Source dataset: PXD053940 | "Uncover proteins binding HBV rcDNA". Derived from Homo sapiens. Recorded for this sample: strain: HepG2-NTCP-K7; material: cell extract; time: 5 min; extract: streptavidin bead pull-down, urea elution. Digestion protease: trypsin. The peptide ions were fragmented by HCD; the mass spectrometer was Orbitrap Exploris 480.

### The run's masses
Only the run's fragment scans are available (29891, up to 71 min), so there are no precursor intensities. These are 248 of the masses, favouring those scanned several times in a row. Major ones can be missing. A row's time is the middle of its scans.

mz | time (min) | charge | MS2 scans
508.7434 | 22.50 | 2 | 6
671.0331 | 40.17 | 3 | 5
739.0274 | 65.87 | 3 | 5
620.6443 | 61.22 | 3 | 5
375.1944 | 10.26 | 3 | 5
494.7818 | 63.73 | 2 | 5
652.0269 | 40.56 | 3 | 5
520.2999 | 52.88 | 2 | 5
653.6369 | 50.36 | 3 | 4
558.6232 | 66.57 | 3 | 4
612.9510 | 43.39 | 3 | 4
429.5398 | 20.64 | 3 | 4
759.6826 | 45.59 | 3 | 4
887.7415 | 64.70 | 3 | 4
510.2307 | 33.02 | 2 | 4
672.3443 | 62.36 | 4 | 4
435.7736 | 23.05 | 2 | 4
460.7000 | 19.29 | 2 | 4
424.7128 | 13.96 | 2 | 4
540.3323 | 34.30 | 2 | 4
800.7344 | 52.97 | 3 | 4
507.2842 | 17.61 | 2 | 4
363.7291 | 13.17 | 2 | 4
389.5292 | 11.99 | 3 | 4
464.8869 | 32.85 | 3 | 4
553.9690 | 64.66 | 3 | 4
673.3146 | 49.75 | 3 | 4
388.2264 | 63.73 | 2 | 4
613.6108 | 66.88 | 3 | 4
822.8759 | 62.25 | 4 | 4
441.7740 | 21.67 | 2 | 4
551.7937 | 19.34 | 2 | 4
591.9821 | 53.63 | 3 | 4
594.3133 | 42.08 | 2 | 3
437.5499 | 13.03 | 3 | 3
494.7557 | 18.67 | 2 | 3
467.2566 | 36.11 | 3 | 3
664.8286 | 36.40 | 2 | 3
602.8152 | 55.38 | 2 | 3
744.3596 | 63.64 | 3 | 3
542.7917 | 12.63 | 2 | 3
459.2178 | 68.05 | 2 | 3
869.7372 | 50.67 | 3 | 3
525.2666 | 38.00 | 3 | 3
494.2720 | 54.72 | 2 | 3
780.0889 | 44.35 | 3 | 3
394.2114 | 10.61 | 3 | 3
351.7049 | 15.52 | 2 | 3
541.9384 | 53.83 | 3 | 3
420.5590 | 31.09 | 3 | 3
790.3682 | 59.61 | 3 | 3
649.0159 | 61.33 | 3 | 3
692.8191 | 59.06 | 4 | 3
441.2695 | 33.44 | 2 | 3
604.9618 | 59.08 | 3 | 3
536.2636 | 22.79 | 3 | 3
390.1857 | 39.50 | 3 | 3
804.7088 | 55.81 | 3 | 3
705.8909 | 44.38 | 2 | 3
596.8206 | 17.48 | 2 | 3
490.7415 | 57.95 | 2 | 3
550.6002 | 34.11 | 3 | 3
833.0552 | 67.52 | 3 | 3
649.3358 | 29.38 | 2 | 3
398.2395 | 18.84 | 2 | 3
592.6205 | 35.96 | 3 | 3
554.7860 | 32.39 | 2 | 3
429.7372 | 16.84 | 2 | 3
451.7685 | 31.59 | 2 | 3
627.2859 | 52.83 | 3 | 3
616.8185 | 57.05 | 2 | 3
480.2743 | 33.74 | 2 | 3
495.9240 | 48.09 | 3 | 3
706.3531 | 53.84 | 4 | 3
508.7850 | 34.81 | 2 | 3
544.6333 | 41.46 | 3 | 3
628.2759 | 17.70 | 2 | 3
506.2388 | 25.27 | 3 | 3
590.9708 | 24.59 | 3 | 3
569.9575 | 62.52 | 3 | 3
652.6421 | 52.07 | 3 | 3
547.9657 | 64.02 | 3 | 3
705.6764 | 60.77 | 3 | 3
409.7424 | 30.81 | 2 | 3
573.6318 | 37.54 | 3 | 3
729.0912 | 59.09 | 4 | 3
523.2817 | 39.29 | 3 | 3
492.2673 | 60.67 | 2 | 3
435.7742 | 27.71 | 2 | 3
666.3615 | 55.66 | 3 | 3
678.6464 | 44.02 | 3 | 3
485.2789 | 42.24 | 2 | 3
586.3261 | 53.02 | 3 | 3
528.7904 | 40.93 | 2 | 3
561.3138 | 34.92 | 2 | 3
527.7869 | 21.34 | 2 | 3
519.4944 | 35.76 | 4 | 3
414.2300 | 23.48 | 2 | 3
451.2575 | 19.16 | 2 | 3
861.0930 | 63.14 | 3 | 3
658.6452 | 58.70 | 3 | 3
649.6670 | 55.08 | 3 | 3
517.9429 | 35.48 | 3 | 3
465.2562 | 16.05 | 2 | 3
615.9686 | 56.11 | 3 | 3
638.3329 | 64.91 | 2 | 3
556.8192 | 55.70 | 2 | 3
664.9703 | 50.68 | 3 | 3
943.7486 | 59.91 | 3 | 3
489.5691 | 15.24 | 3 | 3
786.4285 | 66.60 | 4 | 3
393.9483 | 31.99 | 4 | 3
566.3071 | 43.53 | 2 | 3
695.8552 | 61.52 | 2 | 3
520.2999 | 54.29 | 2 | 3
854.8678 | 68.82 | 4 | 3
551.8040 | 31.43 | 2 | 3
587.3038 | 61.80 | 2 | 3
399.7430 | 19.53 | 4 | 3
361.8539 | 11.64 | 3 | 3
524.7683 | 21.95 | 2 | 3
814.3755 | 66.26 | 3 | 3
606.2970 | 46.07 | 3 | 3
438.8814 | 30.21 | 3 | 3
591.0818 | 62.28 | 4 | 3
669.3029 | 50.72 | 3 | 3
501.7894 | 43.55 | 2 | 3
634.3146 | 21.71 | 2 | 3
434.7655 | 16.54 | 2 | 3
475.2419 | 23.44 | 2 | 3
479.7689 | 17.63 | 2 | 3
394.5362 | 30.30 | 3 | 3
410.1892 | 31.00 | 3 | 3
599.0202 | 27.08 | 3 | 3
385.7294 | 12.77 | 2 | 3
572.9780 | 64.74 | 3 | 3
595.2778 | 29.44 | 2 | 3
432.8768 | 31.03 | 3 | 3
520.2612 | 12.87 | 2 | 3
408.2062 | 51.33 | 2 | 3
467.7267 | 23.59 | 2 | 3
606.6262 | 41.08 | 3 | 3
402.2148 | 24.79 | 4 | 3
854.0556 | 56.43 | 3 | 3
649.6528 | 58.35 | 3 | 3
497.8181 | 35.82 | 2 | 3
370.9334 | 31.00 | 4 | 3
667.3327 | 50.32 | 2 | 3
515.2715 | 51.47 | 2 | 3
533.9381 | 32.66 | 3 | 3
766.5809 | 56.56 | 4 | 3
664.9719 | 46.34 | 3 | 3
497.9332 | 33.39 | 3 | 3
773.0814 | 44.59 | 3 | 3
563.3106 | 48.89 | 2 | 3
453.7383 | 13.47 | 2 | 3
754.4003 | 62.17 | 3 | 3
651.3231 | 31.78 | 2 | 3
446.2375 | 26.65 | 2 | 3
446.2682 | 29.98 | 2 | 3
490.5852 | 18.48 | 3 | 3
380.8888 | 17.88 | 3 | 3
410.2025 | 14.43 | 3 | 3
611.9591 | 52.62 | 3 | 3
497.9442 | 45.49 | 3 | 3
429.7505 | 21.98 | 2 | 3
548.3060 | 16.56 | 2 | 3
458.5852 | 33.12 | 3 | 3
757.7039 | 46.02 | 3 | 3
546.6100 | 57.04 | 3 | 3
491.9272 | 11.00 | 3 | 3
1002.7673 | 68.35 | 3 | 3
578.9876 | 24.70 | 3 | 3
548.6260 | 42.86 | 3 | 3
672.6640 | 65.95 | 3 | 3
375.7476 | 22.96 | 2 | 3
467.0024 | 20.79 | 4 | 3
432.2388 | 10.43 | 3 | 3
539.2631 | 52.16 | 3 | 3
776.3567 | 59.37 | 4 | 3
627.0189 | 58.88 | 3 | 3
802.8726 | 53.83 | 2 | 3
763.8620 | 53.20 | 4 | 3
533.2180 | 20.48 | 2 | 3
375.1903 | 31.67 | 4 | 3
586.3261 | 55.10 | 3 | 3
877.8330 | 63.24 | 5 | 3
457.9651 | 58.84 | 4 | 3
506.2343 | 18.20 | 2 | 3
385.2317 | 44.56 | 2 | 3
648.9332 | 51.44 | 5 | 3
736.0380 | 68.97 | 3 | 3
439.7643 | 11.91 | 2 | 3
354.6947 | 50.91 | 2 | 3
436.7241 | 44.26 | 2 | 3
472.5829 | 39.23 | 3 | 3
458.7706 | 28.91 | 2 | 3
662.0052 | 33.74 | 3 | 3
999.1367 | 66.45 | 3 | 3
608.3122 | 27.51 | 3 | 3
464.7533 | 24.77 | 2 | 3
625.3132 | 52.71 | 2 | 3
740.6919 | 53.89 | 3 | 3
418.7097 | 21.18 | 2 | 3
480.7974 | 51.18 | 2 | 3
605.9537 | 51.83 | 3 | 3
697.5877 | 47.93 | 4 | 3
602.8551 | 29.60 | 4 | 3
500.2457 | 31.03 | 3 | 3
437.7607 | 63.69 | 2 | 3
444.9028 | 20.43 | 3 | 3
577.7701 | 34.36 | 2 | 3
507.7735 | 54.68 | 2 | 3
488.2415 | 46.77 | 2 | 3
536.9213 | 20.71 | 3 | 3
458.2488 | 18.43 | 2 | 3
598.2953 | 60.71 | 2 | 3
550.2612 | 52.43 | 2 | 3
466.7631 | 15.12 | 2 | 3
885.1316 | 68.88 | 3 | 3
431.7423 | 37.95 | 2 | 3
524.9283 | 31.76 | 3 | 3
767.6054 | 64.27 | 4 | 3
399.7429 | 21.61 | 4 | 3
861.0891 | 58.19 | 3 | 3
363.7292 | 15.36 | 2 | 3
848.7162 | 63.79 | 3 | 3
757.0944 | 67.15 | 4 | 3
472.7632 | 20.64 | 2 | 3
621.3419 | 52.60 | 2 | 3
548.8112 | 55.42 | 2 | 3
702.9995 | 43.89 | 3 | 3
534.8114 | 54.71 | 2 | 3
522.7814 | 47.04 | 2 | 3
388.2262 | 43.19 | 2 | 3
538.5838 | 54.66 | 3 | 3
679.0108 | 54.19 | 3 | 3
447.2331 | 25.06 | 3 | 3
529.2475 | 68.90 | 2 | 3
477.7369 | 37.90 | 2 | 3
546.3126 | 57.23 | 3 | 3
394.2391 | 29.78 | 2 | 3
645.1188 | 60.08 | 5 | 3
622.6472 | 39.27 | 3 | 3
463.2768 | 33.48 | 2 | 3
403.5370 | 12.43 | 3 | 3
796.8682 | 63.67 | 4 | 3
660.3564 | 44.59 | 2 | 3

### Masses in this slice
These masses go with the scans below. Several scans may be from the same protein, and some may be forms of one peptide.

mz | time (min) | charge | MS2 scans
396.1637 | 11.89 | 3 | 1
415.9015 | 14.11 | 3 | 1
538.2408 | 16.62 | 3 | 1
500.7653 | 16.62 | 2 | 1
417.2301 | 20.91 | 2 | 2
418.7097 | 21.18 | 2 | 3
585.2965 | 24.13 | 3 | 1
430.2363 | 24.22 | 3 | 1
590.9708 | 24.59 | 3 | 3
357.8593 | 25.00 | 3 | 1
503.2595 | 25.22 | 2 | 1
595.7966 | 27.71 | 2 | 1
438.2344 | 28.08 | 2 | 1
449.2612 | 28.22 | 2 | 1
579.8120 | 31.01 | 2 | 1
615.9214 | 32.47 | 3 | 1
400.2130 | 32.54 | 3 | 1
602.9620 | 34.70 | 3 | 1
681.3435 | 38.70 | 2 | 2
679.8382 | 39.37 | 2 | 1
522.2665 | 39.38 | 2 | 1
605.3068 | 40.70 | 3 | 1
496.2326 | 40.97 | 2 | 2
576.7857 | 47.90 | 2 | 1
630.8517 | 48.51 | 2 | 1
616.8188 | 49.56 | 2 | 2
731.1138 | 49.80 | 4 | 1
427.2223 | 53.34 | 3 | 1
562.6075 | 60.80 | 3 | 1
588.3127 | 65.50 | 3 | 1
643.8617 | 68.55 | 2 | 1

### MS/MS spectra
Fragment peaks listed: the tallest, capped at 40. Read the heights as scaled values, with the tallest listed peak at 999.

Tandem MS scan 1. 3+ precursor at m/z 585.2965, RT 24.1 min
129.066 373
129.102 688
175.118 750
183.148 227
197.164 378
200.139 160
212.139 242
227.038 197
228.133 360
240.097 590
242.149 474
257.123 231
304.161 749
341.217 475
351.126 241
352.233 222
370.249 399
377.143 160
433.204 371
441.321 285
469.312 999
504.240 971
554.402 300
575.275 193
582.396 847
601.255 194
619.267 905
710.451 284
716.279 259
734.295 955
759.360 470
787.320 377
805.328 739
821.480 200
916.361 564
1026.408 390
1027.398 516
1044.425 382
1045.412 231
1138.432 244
Assigned peaks: y1 175.118 | int. QV-CO 200.139 | int. QV 228.133 | int. QQ[Ammonia-loss] 240.097 | int. IQ 242.149 | y2 304.161 | int. IQV 341.217 | b3-H2O 352.233 | y3 433.204 | a4 441.321 | b4 469.312 | y4 504.240 | a5 554.402 | b5 582.396 | y5-H2O 601.255 | y5 619.267 | b6 710.451 | y6-H2O 716.279 | y6 734.295 | y7-H2O 787.320 | y7 805.328 | b7 821.480 | y8-NH3 916.361 | y9-H2O 1026.408 | y9-NH3 1027.398 | y9 1044.425
Peptide: KIQVLQQ[Ammonia-loss]QADDAEER - tentative; or KIQVLQQQ[Ammonia-loss]ADDAEER - doubtful
Same sequence; the site is what is uncertain.
Source protein: Isoform 2 of Tropomyosin alpha-3 chain (TPM3, P06753-2) (or a close relative), if the peptide is right

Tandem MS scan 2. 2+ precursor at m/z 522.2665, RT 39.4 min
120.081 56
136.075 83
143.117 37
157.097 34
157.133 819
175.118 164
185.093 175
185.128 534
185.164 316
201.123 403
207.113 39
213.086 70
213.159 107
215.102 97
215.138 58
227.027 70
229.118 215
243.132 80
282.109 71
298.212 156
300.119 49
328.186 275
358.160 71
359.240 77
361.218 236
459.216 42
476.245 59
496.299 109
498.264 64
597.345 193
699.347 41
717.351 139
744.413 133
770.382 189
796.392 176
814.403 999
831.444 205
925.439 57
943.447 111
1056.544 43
Assigned peaks: imm. F 120.081 | y1 175.118 | a2 185.093 | b2 213.086 | b3-H2O 282.109 | b3 300.119 | y3 359.240 | y4 496.299 | y5 597.345 | y6 744.413 | y7 831.444
Peptide: DPSFTHALR - confident
Source protein: KH domain-containing, RNA-binding, signal transduction-associated protein 3 (KHDRBS3, O75525)

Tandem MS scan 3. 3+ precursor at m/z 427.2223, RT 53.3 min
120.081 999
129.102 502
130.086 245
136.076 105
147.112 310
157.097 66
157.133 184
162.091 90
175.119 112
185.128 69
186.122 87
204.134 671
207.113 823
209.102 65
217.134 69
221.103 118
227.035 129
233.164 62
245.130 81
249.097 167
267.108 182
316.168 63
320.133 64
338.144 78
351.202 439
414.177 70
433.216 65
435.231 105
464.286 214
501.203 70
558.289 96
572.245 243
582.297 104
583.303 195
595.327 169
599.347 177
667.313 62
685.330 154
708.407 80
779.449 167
Assigned peaks: imm. F 120.081 | y1-H2O 129.102 | y1-NH3 130.086 | y1 147.112 | int. AL-CO 157.133 | int. AL 185.128 | y2-H2O 186.122 | y2 204.134 | a2 207.113 | int. HA 209.102 | int. LM 245.130 | int. EH-H2O 249.097 | int. EH 267.108 | int. ALM 316.168 | int. EHA-H2O 320.133 | int. EHA 338.144 | y3 351.202 | int. FEH 414.177 | y4 464.286 | b5 572.245 | y5 595.327 | b6-H2O 667.313 | b6 685.330 | y6 708.407 | y7 779.449
Peptide: SFEHALMLFGK - confident
Source protein: Mesoderm induction early response protein 3 (MIER3, Q7Z3K6)

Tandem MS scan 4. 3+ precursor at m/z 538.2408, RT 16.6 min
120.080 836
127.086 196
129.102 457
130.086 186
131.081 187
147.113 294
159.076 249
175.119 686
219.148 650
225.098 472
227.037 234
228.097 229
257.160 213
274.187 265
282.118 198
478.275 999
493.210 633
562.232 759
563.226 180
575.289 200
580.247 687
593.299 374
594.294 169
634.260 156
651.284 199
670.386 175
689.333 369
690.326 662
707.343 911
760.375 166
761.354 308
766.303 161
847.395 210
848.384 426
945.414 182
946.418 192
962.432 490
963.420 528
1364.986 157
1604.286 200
Assigned peaks: no ion series assigned
Peptide: unassigned

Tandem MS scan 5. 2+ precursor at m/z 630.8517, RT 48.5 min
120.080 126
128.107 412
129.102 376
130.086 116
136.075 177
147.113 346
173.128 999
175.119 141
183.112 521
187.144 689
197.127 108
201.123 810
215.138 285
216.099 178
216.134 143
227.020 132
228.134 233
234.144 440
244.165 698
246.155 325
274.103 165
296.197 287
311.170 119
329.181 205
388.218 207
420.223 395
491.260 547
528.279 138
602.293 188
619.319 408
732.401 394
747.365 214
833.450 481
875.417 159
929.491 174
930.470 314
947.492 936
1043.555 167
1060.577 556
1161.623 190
Assigned peaks: y1-H2O 129.102 | y1-NH3 130.086 | y1 147.113 | a2 173.128 | b2-H2O 183.112 | int. TL-CO 187.144 | int. TL-H2O 197.127 | b2 201.123 | int. TL 215.138 | int. NT 216.099 | y2-H2O 216.134 | int. LN 228.134 | y2 234.144 | b3-H2O 296.197 | int. TLN-H2O 311.170 | int. TLN 329.181 | y3 420.223 | y4 491.260 | y5-NH3 602.293 | y5 619.319 | y6 732.401 | y7 833.450 | y8-NH3 930.470 | y8 947.492 | y9-NH3 1043.555 | y9 1060.577 | y10 1161.623
Peptide: VTLNTLQAWSK - confident
Source protein: Chromatin assembly factor 1 subunit B (CHAF1B, Q13112)

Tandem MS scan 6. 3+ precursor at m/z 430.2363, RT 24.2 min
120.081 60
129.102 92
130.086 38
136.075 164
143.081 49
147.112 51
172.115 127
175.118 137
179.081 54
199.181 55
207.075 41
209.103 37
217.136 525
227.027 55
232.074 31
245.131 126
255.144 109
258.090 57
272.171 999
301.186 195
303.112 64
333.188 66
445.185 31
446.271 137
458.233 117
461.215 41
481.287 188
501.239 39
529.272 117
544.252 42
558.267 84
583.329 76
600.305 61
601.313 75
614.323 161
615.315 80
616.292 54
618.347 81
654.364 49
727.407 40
Assigned peaks: y1-H2O 129.102 | y1-NH3 130.086 | y1 147.112 | y3 301.186 | y4 461.215 | b4 481.287 | y5 558.267 | b5-NH3 601.313 | b5 618.347
Peptide: [Carbamyl]-RPIAHLPC[Carbamidomethyl]PGK - leaning
Source protein: Chromatin assembly factor 1 subunit B (CHAF1B, Q13112), if the peptide is right

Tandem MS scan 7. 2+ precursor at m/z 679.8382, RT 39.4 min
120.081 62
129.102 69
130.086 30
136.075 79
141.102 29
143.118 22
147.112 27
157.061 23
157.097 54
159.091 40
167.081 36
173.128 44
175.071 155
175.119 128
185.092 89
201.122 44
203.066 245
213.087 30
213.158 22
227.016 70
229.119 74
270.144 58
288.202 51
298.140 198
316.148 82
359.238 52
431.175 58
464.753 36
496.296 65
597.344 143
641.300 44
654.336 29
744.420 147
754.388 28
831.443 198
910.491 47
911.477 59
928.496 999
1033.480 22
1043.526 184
Against scan 2, the neutral mass is about 315.14 Da heavier. Recurring here: that scan's y1, y3, y4, y5, y6 and y7.
Assigned peaks: imm. F 120.081 | int. PS-CO 157.097 | int. PS-H2O 167.081 | int. SL-CO 173.128 | a2 175.071 | y1 175.119 | int. PS 185.092 | int. SL 201.122 | b2 203.066 | int. DP 213.087 | int. LD 229.119 | y2 288.202 | b3-H2O 298.140 | b3 316.148 | y3 359.238 | b4 431.175 | y8 2+ 464.753 | y4 496.296 | y5 597.344 | int. PSFTHA 641.300 | y6 744.420 | y7 831.443 | y8-H2O 910.491 | y8-NH3 911.477 | y8 928.496 | y9 1043.526
Peptide: DSLDPSFTHALR - confident
Source protein: KH domain-containing, RNA-binding, signal transduction-associated protein 3 (KHDRBS3, O75525)

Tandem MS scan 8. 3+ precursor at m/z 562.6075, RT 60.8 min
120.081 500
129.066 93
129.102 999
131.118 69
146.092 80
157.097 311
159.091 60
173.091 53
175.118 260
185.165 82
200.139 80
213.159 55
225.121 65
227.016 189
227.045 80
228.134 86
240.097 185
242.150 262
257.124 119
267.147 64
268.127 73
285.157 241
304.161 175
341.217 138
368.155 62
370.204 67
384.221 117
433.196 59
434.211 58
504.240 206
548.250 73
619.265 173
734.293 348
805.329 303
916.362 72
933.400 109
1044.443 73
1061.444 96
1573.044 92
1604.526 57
Assigned peaks: a1 129.102 | b1 157.097 | y1 175.118 | int. VL-CO 185.165 | int. QV-CO 200.139 | int. VL 213.159 | int. QV 228.134 | int. LQ 242.150 | int. QQ 257.124 | b2-H2O 267.147 | b2-NH3 268.127 | b2 285.157 | y2 304.161 | int. QVL 341.217 | b3 384.221 | y3 433.196 | y4 504.240 | y5 619.265 | y6 734.293 | y7 805.329 | y8-NH3 916.362 | y8 933.400 | y9 1061.444
Peptide: [Carbamyl]-IQVLQQQADDAEER - fairly confident
Source protein: Isoform 2 of Tropomyosin alpha-3 chain (TPM3, P06753-2) (or a close relative)

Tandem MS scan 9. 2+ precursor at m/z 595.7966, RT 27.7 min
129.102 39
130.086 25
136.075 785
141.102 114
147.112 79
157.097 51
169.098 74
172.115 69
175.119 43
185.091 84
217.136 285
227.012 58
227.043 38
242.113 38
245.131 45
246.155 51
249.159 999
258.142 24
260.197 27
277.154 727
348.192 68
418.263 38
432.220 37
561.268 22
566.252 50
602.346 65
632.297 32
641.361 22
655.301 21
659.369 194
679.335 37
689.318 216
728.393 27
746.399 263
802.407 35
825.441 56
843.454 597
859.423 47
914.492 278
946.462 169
Assigned peaks: y1 175.119 | a2 217.136 | b2 245.131 | y2 246.155 | y4 432.220 | y5 561.268 | y6 632.297 | y7 689.318 | y8 802.407 | y9 859.423 | y10 946.462
Peptide: MLSGIGAEGEAR - confident
Source protein: Chromatin assembly factor 1 subunit B (CHAF1B, Q13112)

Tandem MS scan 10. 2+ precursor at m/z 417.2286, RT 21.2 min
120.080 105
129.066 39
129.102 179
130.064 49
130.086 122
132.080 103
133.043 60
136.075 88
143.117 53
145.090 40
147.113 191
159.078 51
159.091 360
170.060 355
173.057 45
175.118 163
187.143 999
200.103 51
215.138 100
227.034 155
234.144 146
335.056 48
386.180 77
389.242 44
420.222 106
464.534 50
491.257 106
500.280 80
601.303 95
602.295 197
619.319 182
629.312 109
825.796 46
Compared with scan 5, this peptide measures about 427.25 Da lighter. Recurring here: that scan's y1, y2, y3, y4 and y5.
Assigned peaks: y1-H2O 129.102 | y1-NH3 130.086 | y1 147.113 | imm. W 159.091 | a2 187.143 | int. QA 200.103 | b2 215.138 | y2 234.144 | int. QAW 386.180 | y3 420.222 | y4 491.257 | y5-H2O 601.303 | y5-NH3 602.295 | y5 619.319
Peptide: TLQAWSK - confident
Source protein: Chromatin assembly factor 1 subunit B (CHAF1B, Q13112)

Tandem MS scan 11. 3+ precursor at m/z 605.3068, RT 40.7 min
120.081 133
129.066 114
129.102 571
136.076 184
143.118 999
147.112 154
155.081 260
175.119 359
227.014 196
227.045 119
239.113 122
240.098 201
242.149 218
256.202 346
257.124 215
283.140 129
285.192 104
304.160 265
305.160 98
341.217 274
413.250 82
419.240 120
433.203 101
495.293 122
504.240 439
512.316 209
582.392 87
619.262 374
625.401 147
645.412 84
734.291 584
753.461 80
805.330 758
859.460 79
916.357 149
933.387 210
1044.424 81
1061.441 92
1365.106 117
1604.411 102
Compared with scan 8, the neutral mass is about 128.10 Da heavier. The peaks in common include that scan's y2, y3, y4, y5, y6, y7, y8 and y9. Moved by the same mass: that scan's b1 to 285.192 (b2 here), b2 to 413.250 (b3 here), b3 to 512.316 (b4 here).
Assigned peaks: y1 175.119 | int. IQ 242.149 | int. QQ 257.124 | b2 285.192 | y2 304.160 | int. IQV 341.217 | b3 413.250 | y3 433.203 | b4-NH3 495.293 | y4 504.240 | b4 512.316 | y5 619.262 | b5 625.401 | y6 734.291 | b6 753.461 | y7 805.330 | y8-NH3 916.357 | y8 933.387 | y9-NH3 1044.424 | y9 1061.441
Peptide: [Carbamyl]-KIQVLQQQADDAEER - leaning; or K[Carbamyl]IQVLQQQADDAEER - doubtful
Same sequence; the site is what is uncertain.
Source protein: Isoform 2 of Tropomyosin alpha-3 chain (TPM3, P06753-2) (or a close relative), if the peptide is right

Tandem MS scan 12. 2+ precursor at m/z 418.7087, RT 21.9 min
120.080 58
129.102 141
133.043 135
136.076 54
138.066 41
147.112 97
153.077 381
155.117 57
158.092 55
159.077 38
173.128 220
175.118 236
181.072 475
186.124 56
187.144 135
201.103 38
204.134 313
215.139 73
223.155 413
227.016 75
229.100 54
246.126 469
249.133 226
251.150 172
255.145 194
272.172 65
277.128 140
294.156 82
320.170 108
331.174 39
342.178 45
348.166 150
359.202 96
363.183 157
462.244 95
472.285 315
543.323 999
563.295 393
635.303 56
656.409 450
Assigned peaks: a1 133.043 | y1-NH3 158.092 | y1 175.118 | a2 246.126 | y3 363.183 | y4 462.244 | y5 563.295
Peptide: C[Carbamidomethyl]LTVGMR - fairly confident
Source protein: Steroidogenic factor 1 (NR5A1, Q13285)

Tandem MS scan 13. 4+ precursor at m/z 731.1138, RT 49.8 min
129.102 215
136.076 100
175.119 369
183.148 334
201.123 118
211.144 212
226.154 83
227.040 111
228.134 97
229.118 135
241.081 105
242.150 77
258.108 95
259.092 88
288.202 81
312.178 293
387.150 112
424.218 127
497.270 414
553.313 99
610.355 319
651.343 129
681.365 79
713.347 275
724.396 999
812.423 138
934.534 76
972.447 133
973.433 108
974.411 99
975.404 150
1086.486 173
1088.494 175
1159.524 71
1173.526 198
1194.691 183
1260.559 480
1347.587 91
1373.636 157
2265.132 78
Assigned peaks: no ion series assigned
Peptide: unidentified

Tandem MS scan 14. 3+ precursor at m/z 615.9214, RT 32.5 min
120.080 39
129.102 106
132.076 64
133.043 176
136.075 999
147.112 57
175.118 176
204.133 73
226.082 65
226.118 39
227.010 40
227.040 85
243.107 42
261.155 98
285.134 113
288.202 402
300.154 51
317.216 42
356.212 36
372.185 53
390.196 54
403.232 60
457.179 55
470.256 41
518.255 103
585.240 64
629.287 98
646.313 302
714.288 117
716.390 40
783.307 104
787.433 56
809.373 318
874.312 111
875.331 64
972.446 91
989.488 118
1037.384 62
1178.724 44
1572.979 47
Assigned peaks: imm. F 120.080 | imm. C(cam) 133.043 | imm. Y 136.075 | y1 175.118 | b2 285.134 | y2 288.202 | y3 403.232 | b4 457.179 | y4 518.255 | b5 585.240 | y5-NH3 629.287 | y5 646.313 | b6 714.288 | y6 809.373 | b7 874.312 | y7 972.446 | b8 1037.384
Peptide: FHGDQEC[Carbamidomethyl]YYQDDLR - confident
Source protein: Transcription initiation factor TFIID subunit 5 (TAF5, Q15542)

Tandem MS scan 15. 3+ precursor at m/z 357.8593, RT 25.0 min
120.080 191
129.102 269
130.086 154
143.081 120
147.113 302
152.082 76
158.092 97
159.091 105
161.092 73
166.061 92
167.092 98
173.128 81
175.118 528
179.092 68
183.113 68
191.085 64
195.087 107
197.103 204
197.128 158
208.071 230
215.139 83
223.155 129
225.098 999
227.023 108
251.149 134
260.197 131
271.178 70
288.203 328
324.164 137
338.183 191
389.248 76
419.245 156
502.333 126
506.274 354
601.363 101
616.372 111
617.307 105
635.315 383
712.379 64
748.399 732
Assigned peaks: y1-NH3 158.092 | y1 175.118 | y2-NH3 271.178 | y2 288.203 | b3 324.164 | int. SHL 338.183 | y3 419.245 | y4 506.274 | y5-H2O 617.307 | y5 635.315 | y6 748.399
Peptide: VSHLESMLR - confident
Source protein: Signal-induced proliferation-associated protein 1 (SIPA1, Q96FS4)

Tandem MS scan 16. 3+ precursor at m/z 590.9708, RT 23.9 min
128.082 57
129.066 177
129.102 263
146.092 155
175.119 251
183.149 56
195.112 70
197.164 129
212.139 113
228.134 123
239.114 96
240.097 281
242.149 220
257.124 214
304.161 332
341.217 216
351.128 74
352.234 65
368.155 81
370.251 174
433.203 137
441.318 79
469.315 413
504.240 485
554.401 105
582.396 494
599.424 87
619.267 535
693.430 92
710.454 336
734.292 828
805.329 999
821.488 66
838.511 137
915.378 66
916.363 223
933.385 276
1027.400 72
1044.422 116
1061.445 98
Relative to scan 8, this peptide measures about 85.09 Da heavier. The peaks in common include that scan's y2, y3, y4, y5, y6, y7, y8 and y9. Shifted by that mass: that scan's b3 to 469.315 (b4 here).
Assigned peaks: y1 175.119 | int. QV 228.134 | int. IQ 242.149 | int. QQ 257.124 | y2 304.161 | int. IQV 341.217 | b3-H2O 352.234 | y3 433.203 | a4 441.318 | b4 469.315 | y4 504.240 | a5 554.401 | b5 582.396 | y5 619.267 | b6-NH3 693.430 | b6 710.454 | y6 734.292 | y7 805.329 | b7-NH3 821.488 | b7 838.511 | y8-H2O 915.378 | y8-NH3 916.363 | y8 933.385 | y9-NH3 1044.422 | y9 1061.445
Peptide: KIQVLQQQADDAEER - confident
Source protein: Isoform 2 of Tropomyosin alpha-3 chain (TPM3, P06753-2) (or a close relative)

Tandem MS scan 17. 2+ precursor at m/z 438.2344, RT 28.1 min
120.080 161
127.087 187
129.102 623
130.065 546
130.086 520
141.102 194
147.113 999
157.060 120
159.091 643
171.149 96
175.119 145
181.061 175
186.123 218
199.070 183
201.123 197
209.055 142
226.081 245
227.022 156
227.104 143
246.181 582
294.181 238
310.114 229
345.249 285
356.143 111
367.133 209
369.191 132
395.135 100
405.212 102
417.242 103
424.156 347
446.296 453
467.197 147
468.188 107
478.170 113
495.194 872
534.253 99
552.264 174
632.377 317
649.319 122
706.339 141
Assigned peaks: y1-H2O 129.102 | y1-NH3 130.086 | y1 147.113 | imm. W 159.091 | b2-H2O 226.081 | y2 246.181 | y3 345.249 | y4 446.296 | y5 632.377
Peptide: ENWTVVK - confident
Source protein: Chromatin assembly factor 1 subunit B (CHAF1B, Q13112)

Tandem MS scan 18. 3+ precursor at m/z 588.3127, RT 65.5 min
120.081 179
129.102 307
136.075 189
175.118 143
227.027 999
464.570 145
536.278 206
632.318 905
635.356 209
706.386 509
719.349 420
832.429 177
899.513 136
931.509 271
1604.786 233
Assigned peaks: a1 129.102 | y1 175.118 | b4 536.278 | y5 632.318 | b5 635.356 | b6 706.386 | y6 719.349 | y7 832.429 | b8 931.509
Peptide: [Carbamyl]-LLEHVAPQLSPSC[Carbamidomethyl]LR - leaning
Source protein: Signal-induced proliferation-associated protein 1 (SIPA1, Q96FS4), if the peptide is right

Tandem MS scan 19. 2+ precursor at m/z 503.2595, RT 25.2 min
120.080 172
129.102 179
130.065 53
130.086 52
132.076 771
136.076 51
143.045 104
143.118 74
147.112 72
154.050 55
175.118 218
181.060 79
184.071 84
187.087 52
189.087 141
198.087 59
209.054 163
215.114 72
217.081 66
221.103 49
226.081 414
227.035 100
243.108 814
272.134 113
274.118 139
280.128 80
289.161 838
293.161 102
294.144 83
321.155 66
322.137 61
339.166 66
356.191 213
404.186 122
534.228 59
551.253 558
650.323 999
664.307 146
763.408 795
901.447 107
Assigned peaks: imm. F 120.080 | y1 175.118 | a2 215.114 | b2-NH3 226.081 | b2 243.108 | y2-NH3 272.134 | y2 289.161 | b3-NH3 339.166 | b3 356.191 | y3 404.186 | y4-NH3 534.228 | y4 551.253 | y5 650.323 | y6 763.408
Peptide: NQIVFDNR - confident
Source protein: Protein enabled homolog (ENAH, Q8N8S7)

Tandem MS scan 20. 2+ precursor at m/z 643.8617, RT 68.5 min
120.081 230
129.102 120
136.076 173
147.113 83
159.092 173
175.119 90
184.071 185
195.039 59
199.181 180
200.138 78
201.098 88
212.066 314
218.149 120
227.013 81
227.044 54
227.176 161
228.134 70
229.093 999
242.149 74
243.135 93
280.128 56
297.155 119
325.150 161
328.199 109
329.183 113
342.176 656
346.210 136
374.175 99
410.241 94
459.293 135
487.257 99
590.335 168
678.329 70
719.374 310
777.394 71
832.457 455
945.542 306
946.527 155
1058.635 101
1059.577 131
Assigned peaks: y1-H2O 129.102 | y1 147.113 | int. LL-CO 199.181 | y2-H2O 200.138 | a2 201.098 | b2-NH3 212.066 | y2 218.149 | int. LL 227.176 | int. NL 228.134 | b2 229.093 | int. LQ 242.149 | int. IE 243.135 | b3-NH3 325.150 | y3-H2O 328.199 | y3-NH3 329.183 | b3 342.176 | y3 346.210 | int. IEM 374.175 | y4 459.293 | int. LIEM 487.257 | y5 590.335 | y6 719.374 | y7 832.457 | y8 945.542 | y9 1058.635
Peptide: NNLLIEMLQAK - confident
Source protein: Steroidogenic factor 1 (NR5A1, Q13285)

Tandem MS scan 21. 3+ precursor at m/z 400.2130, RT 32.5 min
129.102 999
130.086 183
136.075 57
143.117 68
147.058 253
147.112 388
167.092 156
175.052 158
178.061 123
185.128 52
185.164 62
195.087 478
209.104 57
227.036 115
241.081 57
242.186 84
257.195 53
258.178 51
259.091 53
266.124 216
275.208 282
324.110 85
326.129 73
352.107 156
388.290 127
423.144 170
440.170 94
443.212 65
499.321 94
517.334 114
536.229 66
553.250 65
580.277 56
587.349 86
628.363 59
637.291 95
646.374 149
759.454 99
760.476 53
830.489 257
Assigned peaks: y1-H2O 129.102 | y1-NH3 130.086 | a1 147.058 | y1 147.112 | int. GH-CO 167.092 | b1 175.052 | int. AL 185.128 | int. GH 195.087 | int. HA 209.104 | int. EE-H2O 241.081 | int. IK 242.186 | y2-H2O 257.195 | y2-NH3 258.178 | int. EE 259.091 | int. GHA 266.124 | y2 275.208 | y3 388.290 | b4 440.170 | int. ALEE 443.212 | y4-H2O 499.321 | y4 517.334 | b5 553.250 | y5-H2O 628.363 | y5 646.374 | y6 759.454 | y7 830.489
Peptide: [Carbamyl]-MGHALEEIKK - fairly confident
Source protein: KH domain-containing, RNA-binding, signal transduction-associated protein 3 (KHDRBS3, O75525)

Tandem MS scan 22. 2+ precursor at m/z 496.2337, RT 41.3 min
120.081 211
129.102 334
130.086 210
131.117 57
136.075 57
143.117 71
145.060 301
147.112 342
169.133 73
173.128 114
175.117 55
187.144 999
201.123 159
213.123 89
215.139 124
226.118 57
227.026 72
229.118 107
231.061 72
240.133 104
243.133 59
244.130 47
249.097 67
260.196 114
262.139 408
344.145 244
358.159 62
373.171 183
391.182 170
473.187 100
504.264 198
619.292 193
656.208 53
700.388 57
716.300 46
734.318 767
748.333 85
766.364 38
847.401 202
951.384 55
Assigned peaks: y1-H2O 129.102 | y1-NH3 130.086 | b1 145.060 | y1 147.112 | int. ID-CO 201.123 | int. LE-CO 215.139 | int. ID 229.118 | int. DD 231.061 | b2-H2O 240.133 | int. LE 243.133 | y2-H2O 244.130 | y2 262.139 | int. IDD 344.145 | int. DLE 358.159 | b3 373.171 | y3 391.182 | int. DDLE 473.187 | y4 504.264 | y5 619.292 | y6 734.318 | y7 847.401
Peptide: [Carbamyl]-TIDDLEDK - fairly confident
Source protein: Isoform 2 of Tropomyosin alpha-3 chain (TPM3, P06753-2)

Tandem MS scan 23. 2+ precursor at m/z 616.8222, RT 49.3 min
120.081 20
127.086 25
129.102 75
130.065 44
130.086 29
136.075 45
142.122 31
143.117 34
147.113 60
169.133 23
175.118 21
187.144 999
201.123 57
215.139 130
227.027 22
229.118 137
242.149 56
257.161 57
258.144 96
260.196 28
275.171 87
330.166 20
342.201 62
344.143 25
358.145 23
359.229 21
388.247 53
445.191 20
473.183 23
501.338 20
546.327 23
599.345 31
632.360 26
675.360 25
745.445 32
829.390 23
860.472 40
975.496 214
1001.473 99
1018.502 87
Assigned peaks: y1-H2O 129.102 | y1-NH3 130.086 | y1 147.113 | a2 187.144 | int. ID-CO 201.123 | b2 215.139 | int. ID 229.118 | y2 260.196 | b3 330.166 | int. IDD 344.143 | b4 445.191 | int. DDLE 473.183 | y4 546.327 | y5 675.360 | y8-NH3 1001.473 | y8 1018.502
Peptide: TIDDLEDK[Carbamyl]LK - leaning; or [Carbamyl]-TIDDLEDKLK - doubtful
Same sequence; the site is what is uncertain.
Source protein: Isoform 2 of Tropomyosin alpha-3 chain (TPM3, P06753-2)

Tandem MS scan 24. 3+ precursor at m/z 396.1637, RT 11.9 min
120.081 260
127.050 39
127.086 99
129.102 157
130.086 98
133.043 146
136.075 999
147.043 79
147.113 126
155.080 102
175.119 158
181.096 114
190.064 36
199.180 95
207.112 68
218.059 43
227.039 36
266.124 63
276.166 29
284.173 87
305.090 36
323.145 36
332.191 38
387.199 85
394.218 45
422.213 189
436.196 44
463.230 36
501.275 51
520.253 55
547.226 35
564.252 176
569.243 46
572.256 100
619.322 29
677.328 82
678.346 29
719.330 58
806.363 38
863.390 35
Assigned peaks: imm. F 120.081 | y1-H2O 129.102 | y1-NH3 130.086 | imm. C(cam) 133.043 | imm. Y 136.075 | y1 147.113 | int. C[Carbamidomethyl]G-CO 190.064 | int. C[Carbamidomethyl]G 218.059 | int. QH 266.124 | y2 284.173 | int. C[Carbamidomethyl]GS 305.090 | y3-H2O 394.218 | y4 572.256 | y5 719.330 | y6 806.363 | y7 863.390
Peptide: YC[Carbamidomethyl]GSFC[Carbamidomethyl]QHK - confident
Source protein: Protein CBFA2T2 (CBFA2T2, O43439) (or a close relative)

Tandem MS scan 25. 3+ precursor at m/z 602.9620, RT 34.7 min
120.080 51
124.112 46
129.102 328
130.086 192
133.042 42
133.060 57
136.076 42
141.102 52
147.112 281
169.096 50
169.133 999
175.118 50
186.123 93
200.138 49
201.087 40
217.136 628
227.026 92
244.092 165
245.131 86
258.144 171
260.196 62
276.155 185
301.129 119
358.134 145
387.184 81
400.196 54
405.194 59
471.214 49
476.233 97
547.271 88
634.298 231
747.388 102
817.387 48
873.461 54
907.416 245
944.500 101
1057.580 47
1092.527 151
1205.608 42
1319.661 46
Assigned peaks: y1-H2O 129.102 | y1-NH3 130.086 | imm. C(cam) 133.042 | y1 147.112 | int. AE 201.087 | a2 217.136 | int. DQ 244.092 | b2 245.131 | y2-H2O 258.144 | y2 276.155 | int. DQN 358.134 | y3-H2O 387.184 | y3 405.194 | int. DQNL 471.214 | y4 476.233 | y5 547.271 | y6 634.298 | y7 747.388 | y8 907.416 | y9 1092.527 | y10 1205.608 | y11 1319.661
Peptide: LMDQNLK[Carbamidomethyl]C[Carbamidomethyl]LSAAEEK - fairly confident
Source protein: Isoform 2 of Tropomyosin alpha-3 chain (TPM3, P06753-2) (or a close relative)

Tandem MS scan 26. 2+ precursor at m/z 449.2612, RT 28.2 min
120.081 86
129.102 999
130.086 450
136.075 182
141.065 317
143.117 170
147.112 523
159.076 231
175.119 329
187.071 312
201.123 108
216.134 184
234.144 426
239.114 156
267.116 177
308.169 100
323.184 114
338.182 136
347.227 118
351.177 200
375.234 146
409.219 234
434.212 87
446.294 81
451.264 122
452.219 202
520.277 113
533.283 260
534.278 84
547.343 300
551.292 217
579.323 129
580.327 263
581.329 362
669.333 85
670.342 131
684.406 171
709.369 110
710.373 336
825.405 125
Assigned peaks: y1-H2O 129.102 | y1-NH3 130.086 | y1 147.112 | y2-H2O 216.134 | y2 234.144 | a3 323.184 | int. HTV 338.182 | y3 347.227 | b3 351.177 | b4-H2O 434.212 | y4 446.294 | int. LHTV 451.264 | b4 452.219 | b5-H2O 533.283 | y5 547.343 | b5 551.292 | y6 684.406
Peptide: [Carbamyl]-GLHTVLSK - fairly confident
Source protein: Mid1-interacting protein 1 (MID1IP1, Q9NPA3)

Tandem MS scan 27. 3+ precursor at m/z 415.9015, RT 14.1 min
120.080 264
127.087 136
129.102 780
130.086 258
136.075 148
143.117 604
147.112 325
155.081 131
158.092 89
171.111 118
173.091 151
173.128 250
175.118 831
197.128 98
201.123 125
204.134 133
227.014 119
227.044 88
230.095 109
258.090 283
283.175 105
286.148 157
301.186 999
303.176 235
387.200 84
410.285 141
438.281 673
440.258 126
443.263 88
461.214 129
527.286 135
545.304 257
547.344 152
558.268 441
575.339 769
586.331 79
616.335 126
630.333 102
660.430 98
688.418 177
Assigned peaks: int. PG-CO 127.087 | y1-H2O 129.102 | y1-NH3 130.086 | y1 147.112 | int. PG 155.081 | b3-H2O 2+ 175.118 | y2 204.134 | int. PC[Carbamidomethyl]-CO 230.095 | int. PC[Carbamidomethyl] 258.090 | y3-H2O 283.175 | y3 301.186 | a4 410.285 | b4 438.281 | y4 461.214 | a5 547.344 | y5 558.268 | b5 575.339 | a6 660.430 | b6 688.418
Peptide: RPIAHLPC[Carbamidomethyl]PGK - confident
Source protein: Chromatin assembly factor 1 subunit B (CHAF1B, Q13112)

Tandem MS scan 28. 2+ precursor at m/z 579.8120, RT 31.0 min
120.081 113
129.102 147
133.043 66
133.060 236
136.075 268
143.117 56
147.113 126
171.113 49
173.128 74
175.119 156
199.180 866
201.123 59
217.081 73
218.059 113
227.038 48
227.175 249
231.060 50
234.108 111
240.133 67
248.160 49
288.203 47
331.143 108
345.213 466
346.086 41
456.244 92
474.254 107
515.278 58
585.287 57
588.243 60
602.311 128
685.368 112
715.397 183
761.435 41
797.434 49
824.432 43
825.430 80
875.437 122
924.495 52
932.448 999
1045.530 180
Assigned peaks: y1-H2O 129.102 | imm. C(cam) 133.043 | int. LG-CO 143.117 | y1 147.113 | int. LG 171.113 | a2 199.180 | int. GC[Carbamidomethyl] 218.059 | b2 227.175 | y2 248.160 | int. LGC[Carbamidomethyl] 331.143 | y3 345.213 | y4-H2O 456.244 | y4 474.254 | y5-NH3 585.287 | y5 602.311 | b6 685.368 | y6 715.397 | y8 932.448 | y9 1045.530
Peptide: ILGC[Carbamidomethyl]LQEPTK - confident
Source protein: Steroidogenic factor 1 (NR5A1, Q13285)

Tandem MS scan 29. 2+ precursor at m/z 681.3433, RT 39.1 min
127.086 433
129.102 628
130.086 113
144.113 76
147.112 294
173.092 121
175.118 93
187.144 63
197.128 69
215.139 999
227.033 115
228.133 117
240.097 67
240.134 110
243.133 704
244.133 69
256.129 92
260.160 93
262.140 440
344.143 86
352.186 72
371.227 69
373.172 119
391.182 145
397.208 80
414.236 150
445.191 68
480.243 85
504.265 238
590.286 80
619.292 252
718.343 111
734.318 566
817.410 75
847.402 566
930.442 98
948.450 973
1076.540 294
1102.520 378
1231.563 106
Against scan 22, the neutral mass is about 370.22 Da heavier. The peaks in common include that scan's y1, y2, y3, y4, y5, y6 and y7.
Assigned peaks: y1-H2O 129.102 | y1-NH3 130.086 | y1 147.112 | a2 215.139 | b2 243.133 | y2 262.140 | int. IDD 344.143 | y3-H2O 373.172 | y3 391.182 | b3-NH3 397.208 | b3 414.236 | int. TIDD 445.191 | y4 504.265 | y5 619.292 | y6 734.318 | y7 847.402 | y8-H2O 930.442 | y8 948.450 | y9-NH3 1102.520 | y10-NH3 1231.563
Peptide: LEK[Carbamyl]TIDDLEDK - fairly confident; or [Carbamyl]-LEKTIDDLEDK - doubtful
Same sequence; the site is what is uncertain.
Source protein: Isoform 2 of Tropomyosin alpha-3 chain (TPM3, P06753-2)

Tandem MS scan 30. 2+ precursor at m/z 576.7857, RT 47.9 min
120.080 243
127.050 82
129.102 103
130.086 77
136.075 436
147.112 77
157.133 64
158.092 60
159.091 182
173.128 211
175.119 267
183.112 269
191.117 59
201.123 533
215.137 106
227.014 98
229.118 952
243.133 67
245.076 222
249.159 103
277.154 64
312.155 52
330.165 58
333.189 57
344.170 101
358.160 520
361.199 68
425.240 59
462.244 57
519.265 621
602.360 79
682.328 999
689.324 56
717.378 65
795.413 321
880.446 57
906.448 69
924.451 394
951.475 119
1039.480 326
Assigned peaks: imm. Y 136.075 | y1-NH3 158.092 | imm. W 159.091 | y1 175.119 | a2 201.123 | int. EL-CO 215.137 | b2 229.118 | int. EL 243.133 | int. DE 245.076 | int. LY-CO 249.159 | int. LY 277.154 | a3 330.165 | y2-NH3 344.170 | b3 358.160 | y2 361.199 | y3 462.244 | y4 519.265 | y5 682.328 | y6 795.413 | y7-H2O 906.448 | y7 924.451 | y8 1039.480
Peptide: LDELYGTWR - confident
Source protein: Large ribosomal subunit protein uL4 (RPL4, P36578)

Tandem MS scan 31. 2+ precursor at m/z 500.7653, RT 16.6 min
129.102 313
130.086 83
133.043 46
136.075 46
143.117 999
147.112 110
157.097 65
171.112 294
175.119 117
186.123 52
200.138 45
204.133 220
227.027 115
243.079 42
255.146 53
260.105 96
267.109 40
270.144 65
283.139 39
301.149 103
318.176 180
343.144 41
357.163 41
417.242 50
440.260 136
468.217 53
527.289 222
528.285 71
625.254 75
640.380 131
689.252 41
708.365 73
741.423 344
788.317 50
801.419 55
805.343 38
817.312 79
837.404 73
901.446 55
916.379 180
Assigned peaks: imm. C(cam) 133.043 | y1 175.119 | y2-NH3 255.146 | b2 260.105 | b3-H2O 343.144 | y4 440.260 | y5 527.289 | y6 640.380 | y7 741.423 | y8 901.446
Peptide: VC[Carbamidomethyl]TISPAPR - confident
Source protein: Protein CBFA2T2 (CBFA2T2, O43439)

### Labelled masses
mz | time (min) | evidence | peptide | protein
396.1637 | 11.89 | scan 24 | YC[Carbamidomethyl]GSFC[Carbamidomethyl]QHK | CBFA2T2 (or a close relative)
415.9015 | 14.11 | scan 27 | RPIAHLPC[Carbamidomethyl]PGK | CHAF1B
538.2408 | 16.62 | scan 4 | unknown | -
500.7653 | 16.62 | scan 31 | VC[Carbamidomethyl]TISPAPR | CBFA2T2
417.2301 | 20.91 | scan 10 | TLQAWSK | CHAF1B
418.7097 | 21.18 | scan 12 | C[Carbamidomethyl]LTVGMR | NR5A1
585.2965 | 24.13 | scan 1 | KIQVLQQ[Ammonia-loss]QADDAEER (only a guess) | TPM3 (or a close relative), if the peptide is right
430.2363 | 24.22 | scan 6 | [Carbamyl]-RPIAHLPC[Carbamidomethyl]PGK (uncertain) | CHAF1B, if the peptide is right
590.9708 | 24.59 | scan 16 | KIQVLQQQADDAEER | TPM3 (or a close relative)
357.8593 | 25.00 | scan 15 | VSHLESMLR | SIPA1
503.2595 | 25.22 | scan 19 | NQIVFDNR | ENAH
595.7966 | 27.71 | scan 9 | MLSGIGAEGEAR | CHAF1B
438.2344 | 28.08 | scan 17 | ENWTVVK | CHAF1B
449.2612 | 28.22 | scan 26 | [Carbamyl]-GLHTVLSK | MID1IP1
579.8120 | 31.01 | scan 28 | ILGC[Carbamidomethyl]LQEPTK | NR5A1
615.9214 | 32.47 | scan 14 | FHGDQEC[Carbamidomethyl]YYQDDLR | TAF5
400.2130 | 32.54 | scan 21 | [Carbamyl]-MGHALEEIKK | KHDRBS3
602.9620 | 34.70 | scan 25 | LMDQNLK[Carbamidomethyl]C[Carbamidomethyl]LSAAEEK | TPM3 (or a close relative)
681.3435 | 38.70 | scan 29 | LEK[Carbamyl]TIDDLEDK (site uncertain) | TPM3
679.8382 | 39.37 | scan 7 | DSLDPSFTHALR | KHDRBS3
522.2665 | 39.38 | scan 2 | DPSFTHALR | KHDRBS3
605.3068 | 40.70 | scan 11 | [Carbamyl]-KIQVLQQQADDAEER (uncertain) | TPM3 (or a close relative), if the peptide is right
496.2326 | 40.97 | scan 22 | [Carbamyl]-TIDDLEDK | TPM3
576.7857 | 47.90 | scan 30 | LDELYGTWR | RPL4
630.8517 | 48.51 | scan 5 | VTLNTLQAWSK | CHAF1B
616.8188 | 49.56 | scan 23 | TIDDLEDK[Carbamyl]LK (site uncertain) | TPM3
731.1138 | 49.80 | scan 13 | unknown | -
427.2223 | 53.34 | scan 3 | SFEHALMLFGK | MIER3
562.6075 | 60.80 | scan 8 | [Carbamyl]-IQVLQQQADDAEER | TPM3 (or a close relative)
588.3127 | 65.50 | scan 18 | [Carbamyl]-LLEHVAPQLSPSC[Carbamidomethyl]LR (uncertain) | SIPA1, if the peptide is right
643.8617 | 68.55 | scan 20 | NNLLIEMLQAK | NR5A1

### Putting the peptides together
- Scans 2, 7 and 21: 3 peptides of KH domain-containing, RNA-binding, signal transduction-associated protein 3 (KHDRBS3, O75525). These scans cover residues 14-25 and 144-153 of its 346 residues.
- Scans 5, 9, 10, 17 and 27: 5 peptides of Chromatin assembly factor 1 subunit B (CHAF1B, Q13112). These scans cover residues 117-123, 212-223, 276-286 and 484-494 of its 559 residues. Scan 6 may belong here too.
- Scans 8, 16, 22, 23, 25 and 29: 6 peptides of Isoform 2 of Tropomyosin alpha-3 chain (TPM3, P06753-2). These scans cover residues 13-27, 163-177 and 213-225 of its 248 residues. 3 of the peptides could also come from a close relative. Scans 1 and 11 may belong here too.
- Scans 12, 20 and 28: 3 peptides of Steroidogenic factor 1 (NR5A1, Q13285). These scans cover residues 73-79, 244-253 and 449-459 of its 461 residues.
- Scans 24 and 31: 2 peptides of Protein CBFA2T2 (CBFA2T2, O43439). These scans cover residues 260-268 and 526-534 of its 604 residues. 1 of the peptides could also come from a close relative.